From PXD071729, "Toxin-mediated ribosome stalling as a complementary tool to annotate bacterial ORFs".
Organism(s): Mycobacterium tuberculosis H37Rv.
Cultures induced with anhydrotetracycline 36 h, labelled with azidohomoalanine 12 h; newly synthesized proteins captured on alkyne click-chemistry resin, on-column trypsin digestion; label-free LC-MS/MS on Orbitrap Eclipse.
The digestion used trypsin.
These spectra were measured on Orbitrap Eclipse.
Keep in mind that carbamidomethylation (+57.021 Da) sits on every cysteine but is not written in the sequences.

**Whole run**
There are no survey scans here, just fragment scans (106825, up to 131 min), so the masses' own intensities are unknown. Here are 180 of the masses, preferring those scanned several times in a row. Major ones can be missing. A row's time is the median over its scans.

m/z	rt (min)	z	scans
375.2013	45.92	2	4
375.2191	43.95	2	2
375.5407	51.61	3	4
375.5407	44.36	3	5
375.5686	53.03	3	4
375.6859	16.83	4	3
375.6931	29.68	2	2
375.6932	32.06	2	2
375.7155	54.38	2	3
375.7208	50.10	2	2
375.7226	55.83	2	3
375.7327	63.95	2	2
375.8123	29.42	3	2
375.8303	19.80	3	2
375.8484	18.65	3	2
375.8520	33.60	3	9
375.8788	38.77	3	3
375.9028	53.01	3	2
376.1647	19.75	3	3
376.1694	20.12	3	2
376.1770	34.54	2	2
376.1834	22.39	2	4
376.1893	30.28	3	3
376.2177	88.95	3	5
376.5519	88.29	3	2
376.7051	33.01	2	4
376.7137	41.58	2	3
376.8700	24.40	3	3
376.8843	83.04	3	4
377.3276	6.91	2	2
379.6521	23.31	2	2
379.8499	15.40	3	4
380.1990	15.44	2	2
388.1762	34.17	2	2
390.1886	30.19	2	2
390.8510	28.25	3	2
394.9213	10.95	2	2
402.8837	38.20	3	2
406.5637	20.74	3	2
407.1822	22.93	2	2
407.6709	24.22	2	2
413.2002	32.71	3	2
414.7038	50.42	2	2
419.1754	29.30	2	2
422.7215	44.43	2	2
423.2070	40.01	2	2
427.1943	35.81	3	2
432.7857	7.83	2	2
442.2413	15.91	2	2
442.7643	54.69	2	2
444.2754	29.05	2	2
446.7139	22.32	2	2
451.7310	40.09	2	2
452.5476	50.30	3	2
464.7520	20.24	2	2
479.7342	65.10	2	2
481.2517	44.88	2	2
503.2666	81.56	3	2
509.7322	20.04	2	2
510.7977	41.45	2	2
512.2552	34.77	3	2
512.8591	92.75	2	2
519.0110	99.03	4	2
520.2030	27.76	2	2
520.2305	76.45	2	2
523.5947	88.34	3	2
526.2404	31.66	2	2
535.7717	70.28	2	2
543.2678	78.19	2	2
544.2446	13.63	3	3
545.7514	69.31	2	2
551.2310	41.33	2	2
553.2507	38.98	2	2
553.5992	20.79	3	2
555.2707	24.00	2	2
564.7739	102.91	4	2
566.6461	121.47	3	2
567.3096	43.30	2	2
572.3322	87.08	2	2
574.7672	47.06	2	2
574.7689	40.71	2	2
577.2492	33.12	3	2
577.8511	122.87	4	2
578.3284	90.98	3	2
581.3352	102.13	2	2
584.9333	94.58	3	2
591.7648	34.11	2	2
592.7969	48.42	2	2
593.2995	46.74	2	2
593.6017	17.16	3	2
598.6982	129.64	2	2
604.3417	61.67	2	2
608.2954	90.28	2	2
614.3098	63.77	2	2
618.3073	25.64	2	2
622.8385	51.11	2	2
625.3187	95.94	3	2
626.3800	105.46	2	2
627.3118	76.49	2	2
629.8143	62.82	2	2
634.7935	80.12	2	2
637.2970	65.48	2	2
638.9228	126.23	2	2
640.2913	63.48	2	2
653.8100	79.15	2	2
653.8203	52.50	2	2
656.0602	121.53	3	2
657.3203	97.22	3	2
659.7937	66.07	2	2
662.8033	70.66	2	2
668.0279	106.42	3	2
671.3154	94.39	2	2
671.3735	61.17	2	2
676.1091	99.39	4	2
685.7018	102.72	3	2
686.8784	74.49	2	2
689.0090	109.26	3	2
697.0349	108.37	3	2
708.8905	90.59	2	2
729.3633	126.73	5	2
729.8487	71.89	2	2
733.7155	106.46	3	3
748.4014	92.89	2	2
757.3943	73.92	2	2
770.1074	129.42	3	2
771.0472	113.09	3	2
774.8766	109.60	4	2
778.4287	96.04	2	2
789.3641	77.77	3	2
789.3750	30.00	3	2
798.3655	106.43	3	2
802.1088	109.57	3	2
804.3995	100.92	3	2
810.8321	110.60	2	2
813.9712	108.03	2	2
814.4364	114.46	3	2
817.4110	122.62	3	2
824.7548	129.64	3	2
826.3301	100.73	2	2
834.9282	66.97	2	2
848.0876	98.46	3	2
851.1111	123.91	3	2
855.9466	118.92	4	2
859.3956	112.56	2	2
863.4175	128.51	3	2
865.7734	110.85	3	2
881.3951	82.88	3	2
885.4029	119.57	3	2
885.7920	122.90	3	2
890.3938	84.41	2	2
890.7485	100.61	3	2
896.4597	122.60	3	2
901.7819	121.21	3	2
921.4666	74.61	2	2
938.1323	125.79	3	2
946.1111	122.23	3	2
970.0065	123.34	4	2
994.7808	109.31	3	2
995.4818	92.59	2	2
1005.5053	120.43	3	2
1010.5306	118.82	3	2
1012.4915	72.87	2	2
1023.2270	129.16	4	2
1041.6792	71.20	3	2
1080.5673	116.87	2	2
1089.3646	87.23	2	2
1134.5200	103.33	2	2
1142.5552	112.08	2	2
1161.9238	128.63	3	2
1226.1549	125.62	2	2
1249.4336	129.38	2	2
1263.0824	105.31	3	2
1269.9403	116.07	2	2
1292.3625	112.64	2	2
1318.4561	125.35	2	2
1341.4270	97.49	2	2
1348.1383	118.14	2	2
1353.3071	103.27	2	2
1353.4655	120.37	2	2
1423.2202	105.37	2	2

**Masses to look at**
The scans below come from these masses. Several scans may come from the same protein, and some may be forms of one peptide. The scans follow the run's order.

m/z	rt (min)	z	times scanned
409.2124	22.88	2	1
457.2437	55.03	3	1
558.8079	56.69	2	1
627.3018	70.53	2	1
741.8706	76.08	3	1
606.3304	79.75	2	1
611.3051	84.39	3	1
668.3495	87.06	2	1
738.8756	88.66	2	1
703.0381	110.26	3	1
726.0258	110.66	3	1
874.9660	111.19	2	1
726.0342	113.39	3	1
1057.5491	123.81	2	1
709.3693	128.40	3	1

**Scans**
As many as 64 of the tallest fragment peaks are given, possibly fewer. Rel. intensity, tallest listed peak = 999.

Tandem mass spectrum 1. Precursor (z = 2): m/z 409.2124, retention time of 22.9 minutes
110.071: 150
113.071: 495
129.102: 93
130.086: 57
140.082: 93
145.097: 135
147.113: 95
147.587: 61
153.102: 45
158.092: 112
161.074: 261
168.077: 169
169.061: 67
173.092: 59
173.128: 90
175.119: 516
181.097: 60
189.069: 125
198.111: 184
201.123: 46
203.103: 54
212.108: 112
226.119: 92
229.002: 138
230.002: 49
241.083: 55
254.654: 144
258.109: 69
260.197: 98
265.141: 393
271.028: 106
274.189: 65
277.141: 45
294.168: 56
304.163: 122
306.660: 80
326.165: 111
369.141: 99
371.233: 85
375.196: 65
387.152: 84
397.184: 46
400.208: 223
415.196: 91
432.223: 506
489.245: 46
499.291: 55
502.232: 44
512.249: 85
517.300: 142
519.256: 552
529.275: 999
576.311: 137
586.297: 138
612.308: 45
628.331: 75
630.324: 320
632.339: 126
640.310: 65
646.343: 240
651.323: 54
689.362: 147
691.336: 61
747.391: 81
Best hit: QGLSGAER - 99%
Protein: Phthiocerol/phthiodiolone dimycocerosyl transferase (papA5, P9WIN5)
Assigned peaks:
- 175.119: y(1)+
- 304.163: y(2)+
- 375.196: y(3)+
- 432.223: y(4)+
- 519.256: y(5)+
- 632.339: y(6)+
- 689.362: y(7)+
- 415.196: y(4)-NH3+
- 502.232: y(5)-NH3+
- 168.077: b(2)-H2O+
- 169.061: b(2)-NH3+
- 158.092: a(2)+
- 400.208: precursor-H2O++
- 258.109: internal-GAE

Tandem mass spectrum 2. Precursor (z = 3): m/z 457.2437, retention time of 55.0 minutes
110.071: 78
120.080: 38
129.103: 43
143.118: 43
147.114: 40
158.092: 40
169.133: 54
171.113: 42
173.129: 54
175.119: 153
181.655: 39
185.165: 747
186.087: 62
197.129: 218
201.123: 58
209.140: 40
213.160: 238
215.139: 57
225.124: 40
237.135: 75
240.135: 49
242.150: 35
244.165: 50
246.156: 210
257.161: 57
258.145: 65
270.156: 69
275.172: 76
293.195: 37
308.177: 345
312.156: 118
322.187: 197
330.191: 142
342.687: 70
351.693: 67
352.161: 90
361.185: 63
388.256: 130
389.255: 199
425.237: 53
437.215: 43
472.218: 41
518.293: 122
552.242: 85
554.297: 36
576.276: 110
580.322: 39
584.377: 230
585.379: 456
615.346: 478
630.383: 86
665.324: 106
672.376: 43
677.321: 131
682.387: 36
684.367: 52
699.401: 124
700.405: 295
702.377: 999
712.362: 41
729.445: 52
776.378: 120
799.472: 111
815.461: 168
Best hit: unidentified

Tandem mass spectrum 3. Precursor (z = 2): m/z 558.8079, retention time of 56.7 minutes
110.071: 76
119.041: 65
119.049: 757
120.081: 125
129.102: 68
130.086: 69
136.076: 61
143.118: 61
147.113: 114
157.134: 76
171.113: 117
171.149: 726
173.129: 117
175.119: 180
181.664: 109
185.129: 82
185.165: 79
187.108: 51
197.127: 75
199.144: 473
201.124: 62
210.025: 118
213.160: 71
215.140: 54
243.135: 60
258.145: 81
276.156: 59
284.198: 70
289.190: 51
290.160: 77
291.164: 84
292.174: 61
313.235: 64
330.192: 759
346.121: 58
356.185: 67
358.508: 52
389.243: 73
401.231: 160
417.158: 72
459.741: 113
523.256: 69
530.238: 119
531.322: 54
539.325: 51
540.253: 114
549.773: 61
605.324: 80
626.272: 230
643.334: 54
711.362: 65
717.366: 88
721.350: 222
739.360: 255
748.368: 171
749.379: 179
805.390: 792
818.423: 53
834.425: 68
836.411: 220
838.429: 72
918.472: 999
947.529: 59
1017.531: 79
Best hit: VVLGGCAAIEK - 99%
Protein: Catalase-peroxidase (katG, P9WIE5)
Assigned peaks:
- 147.113: y(1)+
- 276.156: y(2)+
- 389.243: y(3)+
- 531.322: y(5)+
- 748.368: y(7)+
- 805.390: y(8)+
- 918.472: y(9)+
- 459.741: y(9)++
- 199.144: b(2)+
- 129.102: y(1)-H2O+
- 130.086: y(1)-NH3+
- 258.145: y(2)-H2O+
- 171.149: a(2)+
- 346.121: internal-GGCA

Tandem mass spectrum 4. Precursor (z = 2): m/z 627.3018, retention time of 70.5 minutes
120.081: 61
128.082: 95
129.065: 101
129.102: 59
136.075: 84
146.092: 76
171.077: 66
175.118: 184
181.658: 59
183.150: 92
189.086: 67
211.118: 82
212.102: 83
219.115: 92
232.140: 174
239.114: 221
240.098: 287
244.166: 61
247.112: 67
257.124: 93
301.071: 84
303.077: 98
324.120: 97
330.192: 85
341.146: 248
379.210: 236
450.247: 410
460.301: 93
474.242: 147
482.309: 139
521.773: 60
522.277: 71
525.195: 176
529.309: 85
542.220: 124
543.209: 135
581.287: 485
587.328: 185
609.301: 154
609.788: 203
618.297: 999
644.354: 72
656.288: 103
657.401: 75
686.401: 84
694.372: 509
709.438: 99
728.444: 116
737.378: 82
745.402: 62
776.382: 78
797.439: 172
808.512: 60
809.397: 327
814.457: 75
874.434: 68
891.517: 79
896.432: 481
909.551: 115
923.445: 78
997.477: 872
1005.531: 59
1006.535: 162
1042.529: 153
Best hit: QQTSDLMAFGR - 99%
Protein: Phthiocerol/phthiodiolone dimycocerosyl transferase (papA5, P9WIN5)
Assigned peaks:
- 175.118: y(1)+
- 232.140: y(2)+
- 379.210: y(3)+
- 450.247: y(4)+
- 581.287: y(5)+
- 694.372: y(6)+
- 809.397: y(7)+
- 896.432: y(8)+
- 997.477: y(9)+
- 257.124: b(2)+
- 239.114: b(2)-H2O+
- 240.098: b(2)-NH3+
- 341.146: b(3)-NH3+
- 542.220: b(5)-H2O+
- 543.209: b(5)-NH3+
- 656.288: b(6)-NH3+
- 618.297: precursor-H2O++
- 171.077: internal-TS-H2O
- 189.086: internal-TS
- 120.081: imm(F)

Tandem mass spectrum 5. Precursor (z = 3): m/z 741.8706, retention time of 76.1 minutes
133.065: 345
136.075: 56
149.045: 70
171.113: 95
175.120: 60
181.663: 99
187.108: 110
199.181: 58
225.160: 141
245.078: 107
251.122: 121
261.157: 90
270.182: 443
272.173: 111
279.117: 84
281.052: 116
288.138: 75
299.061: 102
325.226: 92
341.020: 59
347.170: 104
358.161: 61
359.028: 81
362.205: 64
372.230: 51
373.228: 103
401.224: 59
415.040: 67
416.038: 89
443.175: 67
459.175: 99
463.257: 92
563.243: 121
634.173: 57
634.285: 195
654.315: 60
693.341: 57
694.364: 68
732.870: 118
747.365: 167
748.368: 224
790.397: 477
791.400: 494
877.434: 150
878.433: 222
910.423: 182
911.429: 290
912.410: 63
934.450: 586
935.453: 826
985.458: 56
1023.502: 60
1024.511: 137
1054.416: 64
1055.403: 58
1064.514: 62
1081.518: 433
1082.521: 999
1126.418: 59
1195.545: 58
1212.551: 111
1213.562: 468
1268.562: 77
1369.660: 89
Best hit: unassigned
Seems to contain ions of: IGVMFGSPETTTGGK (2+, m/z 741.37): b(2)+ 171.113, y(3)+ 261.157, b(3)+ 270.182, y(4)+ 362.205, b(4)+ 401.224, y(7)+ 693.341, y(8)+ 790.397, y(10)+ 934.450, y(11)+ 1081.518, y(12)+ 1212.551

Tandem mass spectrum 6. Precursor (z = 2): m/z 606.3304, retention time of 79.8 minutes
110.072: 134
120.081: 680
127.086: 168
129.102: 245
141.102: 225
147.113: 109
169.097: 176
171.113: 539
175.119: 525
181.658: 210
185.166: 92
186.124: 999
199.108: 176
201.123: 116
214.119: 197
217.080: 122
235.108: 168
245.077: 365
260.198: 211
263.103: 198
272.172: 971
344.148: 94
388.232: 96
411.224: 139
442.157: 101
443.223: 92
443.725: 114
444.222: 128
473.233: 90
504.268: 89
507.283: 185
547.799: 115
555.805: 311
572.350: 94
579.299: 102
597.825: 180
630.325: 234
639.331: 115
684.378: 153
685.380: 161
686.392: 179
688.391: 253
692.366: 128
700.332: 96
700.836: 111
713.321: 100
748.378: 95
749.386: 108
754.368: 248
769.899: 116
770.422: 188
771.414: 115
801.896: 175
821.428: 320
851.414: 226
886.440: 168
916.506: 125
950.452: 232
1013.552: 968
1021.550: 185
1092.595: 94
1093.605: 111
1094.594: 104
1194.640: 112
Best hit: TPPGLEIEDIK - 99%
Protein: Phthiocerol/phthiodiolone dimycocerosyl transferase (papA5, P9WIN5)
Assigned peaks:
- 147.113: y(1)+
- 260.198: y(2)+
- 504.268: y(4)+
- 916.506: y(8)+
- 1013.552: y(9)+
- 507.283: y(9)++
- 555.805: y(10)++
- 199.108: b(2)+
- 129.102: y(1)-H2O+
- 1092.595: y(10)-H2O+
- 171.113: a(2)+
- 1093.605: y(10)-H2O+ isotope

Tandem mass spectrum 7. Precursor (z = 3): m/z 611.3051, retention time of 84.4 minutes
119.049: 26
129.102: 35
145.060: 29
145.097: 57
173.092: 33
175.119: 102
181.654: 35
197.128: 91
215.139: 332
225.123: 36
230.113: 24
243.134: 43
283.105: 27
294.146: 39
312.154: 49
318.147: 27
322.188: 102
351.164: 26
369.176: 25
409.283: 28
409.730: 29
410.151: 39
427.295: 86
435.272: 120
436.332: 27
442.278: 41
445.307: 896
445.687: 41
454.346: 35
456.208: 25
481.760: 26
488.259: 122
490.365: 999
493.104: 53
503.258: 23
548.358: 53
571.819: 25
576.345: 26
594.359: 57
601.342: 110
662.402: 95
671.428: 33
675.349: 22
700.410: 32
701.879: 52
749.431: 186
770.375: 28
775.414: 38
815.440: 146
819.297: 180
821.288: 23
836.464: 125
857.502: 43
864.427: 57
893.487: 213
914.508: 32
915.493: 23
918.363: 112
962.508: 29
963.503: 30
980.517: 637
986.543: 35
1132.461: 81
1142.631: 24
Best hit: EGNEPYGVEWTKPVAR - 90%
Protein: Phthiodiolone/phenolphthiodiolone dimycocerosates ketoreductase (Rv2951c, P9WIB7) (or a close relative)
Assigned peaks:
- 175.119: y(1)+
- 442.278: y(4)+
- 671.428: y(6)+
- 857.502: y(7)+
- 986.543: y(8)+
- 1142.631: y(10)+
- 571.819: y(10)++
- 701.879: y(12)++
- 283.105: b(3)-H2O+
Probably co-isolated: ELSGSSNLLFR (2+, m/z 611.83): b(2)+ 243.134, y(2)+ 322.188, y(3)+ 435.272, y(4)+ 548.358, y(5)+ 662.402, y(6)+ 749.431, y(7)+ 836.464, y(8)+ 893.487, y(9)+ 980.517

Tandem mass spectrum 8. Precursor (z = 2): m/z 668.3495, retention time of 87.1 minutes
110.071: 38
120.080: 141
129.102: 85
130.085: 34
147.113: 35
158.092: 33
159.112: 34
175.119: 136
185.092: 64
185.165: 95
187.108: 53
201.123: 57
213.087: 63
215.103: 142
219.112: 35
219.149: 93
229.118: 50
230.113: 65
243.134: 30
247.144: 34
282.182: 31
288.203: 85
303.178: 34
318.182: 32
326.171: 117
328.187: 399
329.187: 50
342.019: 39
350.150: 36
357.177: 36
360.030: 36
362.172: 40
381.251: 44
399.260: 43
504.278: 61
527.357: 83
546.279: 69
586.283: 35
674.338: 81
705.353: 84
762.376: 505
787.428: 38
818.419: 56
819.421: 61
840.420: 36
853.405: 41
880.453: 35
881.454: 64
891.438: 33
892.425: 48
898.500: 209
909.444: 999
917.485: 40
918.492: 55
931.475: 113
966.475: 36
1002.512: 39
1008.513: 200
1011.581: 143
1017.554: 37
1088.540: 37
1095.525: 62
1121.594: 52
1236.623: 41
Best hit: VDLVFGSNSELR - 99%
Protein: Catalase-peroxidase (katG, P9WIE5)
Assigned peaks:
- 175.119: y(1)+
- 288.203: y(2)+
- 504.278: y(4)+
- 705.353: y(6)+
- 762.376: y(7)+
- 909.444: y(8)+
- 1008.513: y(9)+
- 1121.594: y(10)+
- 1236.623: y(11)+
- 215.103: b(2)+
- 328.187: b(3)+
- 158.092: y(1)-NH3+
- 891.438: y(8)-H2O+
- 892.425: y(8)-NH3+
- 187.108: a(2)+
- 201.123: internal-DL-CO
- 219.149: internal-VF-CO
- 229.118: internal-DL
- 243.134: internal-EL
- 247.144: internal-VF
- 120.080: imm(F)
Probably co-isolated: DPILGQADGPLIK (2+, m/z 668.88): y(1)+ 147.113, b(2)+ 213.087, b(3)+ 326.171, y(5)+ 527.357, y(9)+ 898.500, y(10)+ 1011.581

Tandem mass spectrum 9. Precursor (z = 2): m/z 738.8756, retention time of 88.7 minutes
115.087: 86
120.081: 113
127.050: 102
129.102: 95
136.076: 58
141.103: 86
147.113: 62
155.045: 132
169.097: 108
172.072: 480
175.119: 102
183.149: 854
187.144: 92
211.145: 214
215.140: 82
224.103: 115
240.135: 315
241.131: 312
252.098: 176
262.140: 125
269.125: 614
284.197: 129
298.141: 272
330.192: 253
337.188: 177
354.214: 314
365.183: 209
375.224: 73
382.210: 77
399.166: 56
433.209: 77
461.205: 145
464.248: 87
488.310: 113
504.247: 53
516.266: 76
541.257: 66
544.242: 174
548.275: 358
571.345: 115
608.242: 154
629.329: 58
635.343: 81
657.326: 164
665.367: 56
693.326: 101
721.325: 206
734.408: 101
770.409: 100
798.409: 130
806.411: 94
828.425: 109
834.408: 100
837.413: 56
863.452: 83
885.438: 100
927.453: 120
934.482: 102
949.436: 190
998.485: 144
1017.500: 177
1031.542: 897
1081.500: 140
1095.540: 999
Best hit: GNPLPAEYM[Oxidation]LLDK - 99%
Protein: Catalase-peroxidase (katG, P9WIE5)
Assigned peaks:
- 147.113: y(1)+
- 262.140: y(2)+
- 375.224: y(3)+
- 488.310: y(4)+
- 635.343: y(5)+
- 798.409: y(6)+
- 927.453: y(7)+
- 998.485: y(8)+
- 1095.540: y(9)+
- 548.275: y(9)++
- 172.072: b(2)+
- 269.125: b(3)+
- 382.210: b(4)+
- 129.102: y(1)-H2O+
- 571.345: y(5)-CH4SO+
- 734.408: y(6)-CH4SO+
- 863.452: y(7)-CH4SO+
- 1031.542: y(9)-CH4SO+
- 155.045: b(2)-NH3+
- 252.098: b(3)-NH3+
- 365.183: b(4)-NH3+
- 241.131: a(3)+
- 354.214: a(4)+
- 298.141: internal-PAE
- 461.205: internal-PAEY
- 608.242: internal-PAEYM[Oxidation]
- 721.325: internal-PAEYM[Oxidation]L
- 136.076: imm(Y)

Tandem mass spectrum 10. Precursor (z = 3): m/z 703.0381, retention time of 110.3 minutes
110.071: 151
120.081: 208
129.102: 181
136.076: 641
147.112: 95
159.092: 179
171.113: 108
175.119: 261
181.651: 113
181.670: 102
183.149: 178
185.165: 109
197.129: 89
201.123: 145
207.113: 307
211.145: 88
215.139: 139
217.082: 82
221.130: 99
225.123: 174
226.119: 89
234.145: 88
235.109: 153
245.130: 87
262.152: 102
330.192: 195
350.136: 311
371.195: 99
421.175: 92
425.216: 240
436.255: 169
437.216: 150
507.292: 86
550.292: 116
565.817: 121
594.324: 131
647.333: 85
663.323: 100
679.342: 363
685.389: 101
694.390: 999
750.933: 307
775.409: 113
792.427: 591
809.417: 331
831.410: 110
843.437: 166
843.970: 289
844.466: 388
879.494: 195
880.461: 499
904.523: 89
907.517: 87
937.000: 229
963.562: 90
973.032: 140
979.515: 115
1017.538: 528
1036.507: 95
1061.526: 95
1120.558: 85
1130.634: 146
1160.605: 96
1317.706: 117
Best hit: YADAWIPIVVVRPSDYSR - 99%
Protein: Phthiodiolone/phenolphthiodiolone dimycocerosates ketoreductase (Rv2951c, P9WIB7) (or a close relative)
Assigned peaks:
- 175.119: y(1)+
- 262.152: y(2)+
- 425.216: y(3)+
- 694.390: y(12)++
- 750.933: y(13)++
- 843.970: y(14)++
- 879.494: y(15)++
- 937.000: y(16)++
- 235.109: b(2)+
- 350.136: b(3)+
- 421.175: b(4)+
- 1160.605: y(10)-NH3+
- 685.389: y(12)-H2O++
- 207.113: a(2)+
- 136.076: imm(Y)
- 159.092: imm(W)
- 844.466: y(14)++ isotope

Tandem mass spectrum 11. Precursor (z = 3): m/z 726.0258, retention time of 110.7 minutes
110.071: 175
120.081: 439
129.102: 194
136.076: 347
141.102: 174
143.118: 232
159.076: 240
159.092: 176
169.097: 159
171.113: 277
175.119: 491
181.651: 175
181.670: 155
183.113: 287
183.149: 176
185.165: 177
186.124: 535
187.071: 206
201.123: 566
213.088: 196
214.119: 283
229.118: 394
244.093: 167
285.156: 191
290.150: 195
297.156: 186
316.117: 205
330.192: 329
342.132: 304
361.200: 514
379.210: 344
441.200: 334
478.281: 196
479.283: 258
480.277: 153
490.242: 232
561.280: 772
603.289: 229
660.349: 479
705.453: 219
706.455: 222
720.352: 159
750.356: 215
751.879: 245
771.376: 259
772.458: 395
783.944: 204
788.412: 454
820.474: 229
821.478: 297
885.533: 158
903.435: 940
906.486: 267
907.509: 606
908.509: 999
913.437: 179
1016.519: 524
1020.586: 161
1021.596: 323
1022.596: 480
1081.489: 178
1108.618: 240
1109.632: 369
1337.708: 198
Best hit: EVVFSGTPDEVIDQVAEWR - 99%
Protein: Phthiodiolone/phenolphthiodiolone dimycocerosates ketoreductase (Rv2951c, P9WIB7) (or a close relative)
Assigned peaks:
- 175.119: y(1)+
- 361.200: y(2)+
- 490.242: y(3)+
- 561.280: y(4)+
- 660.349: y(5)+
- 788.412: y(6)+
- 903.435: y(7)+
- 1016.519: y(8)+
- 229.118: b(2)+
- 720.352: b(7)+
- 771.376: y(6)-NH3+
- 201.123: a(2)+
- 342.132: internal-PDE
- 441.200: internal-PDEV
- 120.081: imm(F)
- 159.092: imm(W)

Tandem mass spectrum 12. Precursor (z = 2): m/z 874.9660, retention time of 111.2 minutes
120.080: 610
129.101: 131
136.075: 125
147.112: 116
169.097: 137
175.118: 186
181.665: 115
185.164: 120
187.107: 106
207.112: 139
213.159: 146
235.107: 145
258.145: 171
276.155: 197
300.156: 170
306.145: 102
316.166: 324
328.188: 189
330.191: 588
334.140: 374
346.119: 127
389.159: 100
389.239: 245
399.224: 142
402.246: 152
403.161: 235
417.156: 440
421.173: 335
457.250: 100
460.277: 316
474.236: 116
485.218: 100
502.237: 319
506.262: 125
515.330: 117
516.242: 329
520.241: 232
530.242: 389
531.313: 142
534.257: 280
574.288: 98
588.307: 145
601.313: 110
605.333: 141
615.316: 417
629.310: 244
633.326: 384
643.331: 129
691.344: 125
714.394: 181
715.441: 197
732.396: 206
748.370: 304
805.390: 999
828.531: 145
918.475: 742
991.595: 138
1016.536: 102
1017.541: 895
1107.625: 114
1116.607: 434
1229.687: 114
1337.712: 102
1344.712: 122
Compared with scan 3, this peptide measures about 632.32 Da heavier. The peaks in common include scan 3's y(1)+, y(2)+, y(3)+, y(5)+, y(7)+, y(8)+ and y(9)+.
Best hit: VSFADLVVLGGCAAIEK - 99%
Protein: Catalase-peroxidase (katG, P9WIE5)
Assigned peaks:
- 147.112: y(1)+
- 276.155: y(2)+
- 389.239: y(3)+
- 460.277: y(4)+
- 531.313: y(5)+
- 691.344: y(6)+
- 748.370: y(7)+
- 805.390: y(8)+
- 918.475: y(9)+
- 1017.541: y(10)+
- 1116.607: y(11)+
- 1229.687: y(12)+
- 1344.712: y(13)+
- 187.107: b(2)+
- 520.241: b(5)+
- 633.326: b(6)+
- 732.396: b(7)+
- 129.101: y(1)-H2O+
- 258.145: y(2)-H2O+
- 169.097: b(2)-H2O+
- 316.166: b(3)-H2O+
- 502.237: b(5)-H2O+
- 615.316: b(6)-H2O+
- 714.394: b(7)-H2O+
- 605.333: a(6)+
- 185.164: internal-LV-CO
- 207.112: internal-SF-CO
- 213.159: internal-LV
- 235.107: internal-SF
- 300.156: internal-ADL
- 306.145: internal-SFA
- 328.188: internal-DLV
- 334.140: internal-FAD
- 346.119: internal-GGCA
- 399.224: internal-ADLV
- 421.173: internal-SFAD
- 120.080: imm(F)

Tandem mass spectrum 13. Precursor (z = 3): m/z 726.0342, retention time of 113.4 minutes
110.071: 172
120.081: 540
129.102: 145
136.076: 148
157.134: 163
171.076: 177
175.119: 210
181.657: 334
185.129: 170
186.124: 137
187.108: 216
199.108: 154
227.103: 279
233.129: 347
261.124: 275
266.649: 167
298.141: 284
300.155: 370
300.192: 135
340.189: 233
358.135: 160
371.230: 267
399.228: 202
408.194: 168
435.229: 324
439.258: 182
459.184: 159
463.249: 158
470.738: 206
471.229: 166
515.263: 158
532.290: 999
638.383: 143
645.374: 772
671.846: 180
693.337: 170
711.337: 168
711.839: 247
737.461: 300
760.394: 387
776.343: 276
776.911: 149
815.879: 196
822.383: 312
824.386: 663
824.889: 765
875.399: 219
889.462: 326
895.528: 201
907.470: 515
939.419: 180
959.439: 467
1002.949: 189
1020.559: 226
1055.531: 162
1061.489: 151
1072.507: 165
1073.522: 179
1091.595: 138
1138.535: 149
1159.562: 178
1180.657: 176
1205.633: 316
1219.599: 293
Best hit: ESPYFPLHNALFDLPPYR - 99%
Protein: Phthiodiolone/phenolphthiodiolone dimycocerosates ketoreductase (Rv2951c, P9WIB7) (or a close relative)
Assigned peaks:
- 175.119: y(1)+
- 435.229: y(3)+
- 532.290: y(4)+
- 266.649: y(4)++
- 645.374: y(5)+
- 760.394: y(6)+
- 907.470: y(7)+
- 1020.559: y(8)+
- 1091.595: y(9)+
- 1205.633: y(10)+
- 671.846: y(11)++
- 776.911: y(13)++
- 515.263: y(4)-NH3+
- 889.462: y(7)-H2O+
- 459.184: b(4)-H2O+
- 1138.535: b(10)-H2O+
- 408.194: internal-PYF
- 110.071: imm(H)
- 120.081: imm(F)
- 136.076: imm(Y)
Probably co-isolated: LADVVSAIGKPELVIIGANDPEAMFLHTEECRK (5+, m/z 725.38): b(2)+ 185.129, b(3)+ 300.155, b(4)+ 399.228, y(3)+ 463.249, y(6)+ 822.383, y(7)+ 959.439, b(12)+ 1180.657, y(9)+ 1219.599

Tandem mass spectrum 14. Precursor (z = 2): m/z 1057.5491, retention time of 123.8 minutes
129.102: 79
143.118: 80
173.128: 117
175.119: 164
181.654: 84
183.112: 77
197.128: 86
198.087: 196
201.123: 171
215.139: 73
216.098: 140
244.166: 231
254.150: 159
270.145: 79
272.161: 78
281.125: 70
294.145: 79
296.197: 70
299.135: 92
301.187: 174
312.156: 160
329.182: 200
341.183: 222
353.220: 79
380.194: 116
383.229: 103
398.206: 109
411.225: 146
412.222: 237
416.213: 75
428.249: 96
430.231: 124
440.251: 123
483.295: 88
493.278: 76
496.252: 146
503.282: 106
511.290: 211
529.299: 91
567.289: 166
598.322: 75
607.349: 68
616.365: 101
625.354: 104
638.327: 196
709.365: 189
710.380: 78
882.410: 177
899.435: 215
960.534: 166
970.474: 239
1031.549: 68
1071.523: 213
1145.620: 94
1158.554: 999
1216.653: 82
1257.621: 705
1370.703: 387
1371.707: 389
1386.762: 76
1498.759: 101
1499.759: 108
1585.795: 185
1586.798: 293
Best hit: ASGLTVSQLVSTAW[Trp->Kynurenin]AAASSFR - 90%
Protein: Catalase-peroxidase (katG, P9WIE5)
Assigned peaks:
- 175.119: y(1)+
- 496.252: y(4)+
- 567.289: y(5)+
- 638.327: y(6)+
- 709.365: y(7)+
- 899.435: y(8)+
- 970.474: y(9)+
- 1071.523: y(10)+
- 1158.554: y(11)+
- 1257.621: y(12)+
- 1370.703: y(13)+
- 1498.759: y(14)+
- 1585.795: y(15)+
- 216.098: b(3)+
- 329.182: b(4)+
- 430.231: b(5)+
- 529.299: b(6)+
- 882.410: y(8)-NH3+
- 198.087: b(3)-H2O+
- 412.222: b(5)-H2O+
- 511.290: b(6)-H2O+
- 598.322: b(7)-H2O+
- 301.187: a(4)+
- 173.128: internal-TV-CO
- 183.112: internal-TV-H2O
- 197.128: internal-LT-H2O
- 201.123: internal-TV
- 215.139: internal-LT
- 254.150: internal-GLT-H2O
- 272.161: internal-GLT
- 416.213: internal-TVSQ
- 428.249: internal-VSQL
- 1371.707: y(13)+ isotope
- 1499.759: y(14)+ isotope
- 1586.798: y(15)+ isotope

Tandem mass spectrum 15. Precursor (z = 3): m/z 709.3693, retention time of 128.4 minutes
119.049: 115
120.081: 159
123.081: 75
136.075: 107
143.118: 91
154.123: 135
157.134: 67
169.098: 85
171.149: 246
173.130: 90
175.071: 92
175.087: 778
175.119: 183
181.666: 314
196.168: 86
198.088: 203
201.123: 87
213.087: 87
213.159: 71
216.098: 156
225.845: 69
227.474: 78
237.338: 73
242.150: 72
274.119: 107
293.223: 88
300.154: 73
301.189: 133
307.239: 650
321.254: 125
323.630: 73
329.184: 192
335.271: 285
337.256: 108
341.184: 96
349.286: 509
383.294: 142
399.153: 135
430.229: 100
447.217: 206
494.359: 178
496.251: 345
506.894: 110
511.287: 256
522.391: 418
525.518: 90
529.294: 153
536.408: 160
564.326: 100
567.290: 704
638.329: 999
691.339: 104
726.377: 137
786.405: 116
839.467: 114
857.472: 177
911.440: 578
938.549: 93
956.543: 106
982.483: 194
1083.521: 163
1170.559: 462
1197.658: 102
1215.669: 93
Relative to scan 14, this peptide measures about 12.00 Da heavier. The peaks in common include that scan's b(3)+, b(4)+, b(5)+, b(6)+, y(1)+, y(4)+, y(5)+ and y(6)+. Shifted by that mass: scan 14's y(8)+ to 911.440, y(9)+ to 982.483, y(10)+ to 1083.521, y(11)+ to 1170.559.
Best hit: ASGLTVSQLVSTAW[Oxidation]AAASSFR - 75%
Protein: Catalase-peroxidase (katG, P9WIE5), if the peptide is right
Assigned peaks:
- 175.119: y(1)+
- 496.251: y(4)+
- 567.290: y(5)+
- 638.329: y(6)+
- 911.440: y(8)+
- 982.483: y(9)+
- 1083.521: y(10)+
- 1170.559: y(11)+
- 216.098: b(3)+
- 329.184: b(4)+
- 430.229: b(5)+
- 529.294: b(6)+
- 857.472: b(9)+
- 956.543: b(10)+
- 1215.669: b(13)+
- 447.217: y(8)-H2O++
- 198.088: b(3)-H2O+
- 511.287: b(6)-H2O+
- 726.377: b(8)-H2O+
- 839.467: b(9)-H2O+
- 938.549: b(10)-H2O+
- 1197.658: b(13)-H2O+
- 301.189: a(4)+
- 173.130: internal-TV-CO
- 175.071: internal-SS
- 201.123: internal-TV
- 213.159: internal-LV
- 242.150: internal-QL
- 274.119: internal-AW[Oxidation]
- 120.081: imm(F)

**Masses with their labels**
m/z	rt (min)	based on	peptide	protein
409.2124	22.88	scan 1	QGLSGAER	papA5
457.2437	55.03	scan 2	unlabelled	-
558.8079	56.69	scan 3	VVLGGCAAIEK	katG
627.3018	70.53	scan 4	QQTSDLMAFGR	papA5
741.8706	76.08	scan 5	unlabelled	-
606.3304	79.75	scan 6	TPPGLEIEDIK	papA5
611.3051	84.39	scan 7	EGNEPYGVEWTKPVAR	Rv2951c (or a close relative)
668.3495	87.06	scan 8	VDLVFGSNSELR	katG
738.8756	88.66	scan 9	GNPLPAEYM[Oxidation]LLDK	katG
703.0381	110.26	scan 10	YADAWIPIVVVRPSDYSR	Rv2951c (or a close relative)
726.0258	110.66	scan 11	EVVFSGTPDEVIDQVAEWR	Rv2951c (or a close relative)
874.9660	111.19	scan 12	VSFADLVVLGGCAAIEK	katG
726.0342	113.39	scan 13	ESPYFPLHNALFDLPPYR	Rv2951c (or a close relative)
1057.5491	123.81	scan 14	ASGLTVSQLVSTAW[Trp->Kynurenin]AAASSFR	katG
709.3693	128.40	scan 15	ASGLTVSQLVSTAW[Oxidation]AAASSFR (uncertain)	katG, if the peptide is right

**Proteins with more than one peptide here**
- Scans 1, 4 and 6: 3 peptides of Phthiocerol/phthiodiolone dimycocerosyl transferase (papA5, P9WIN5). These scans cover residues 176-183, 221-231 and 355-365 of its 422 residues.
- Scans 3, 8, 9, 12 and 14: 5 peptides of Catalase-peroxidase (katG, P9WIE5). These scans cover residues 464-484, 538-554, 601-613 and 694-705 of its 740 residues. Scan 15 may belong here too.
- Scans 7, 10, 11 and 13: 4 peptides of Phthiodiolone/phenolphthiodiolone dimycocerosates ketoreductase (Rv2951c, P9WIB7). These scans cover residues 131-146, 168-185, 207-224 and 324-342 of its 381 residues. Each could also come from a close relative.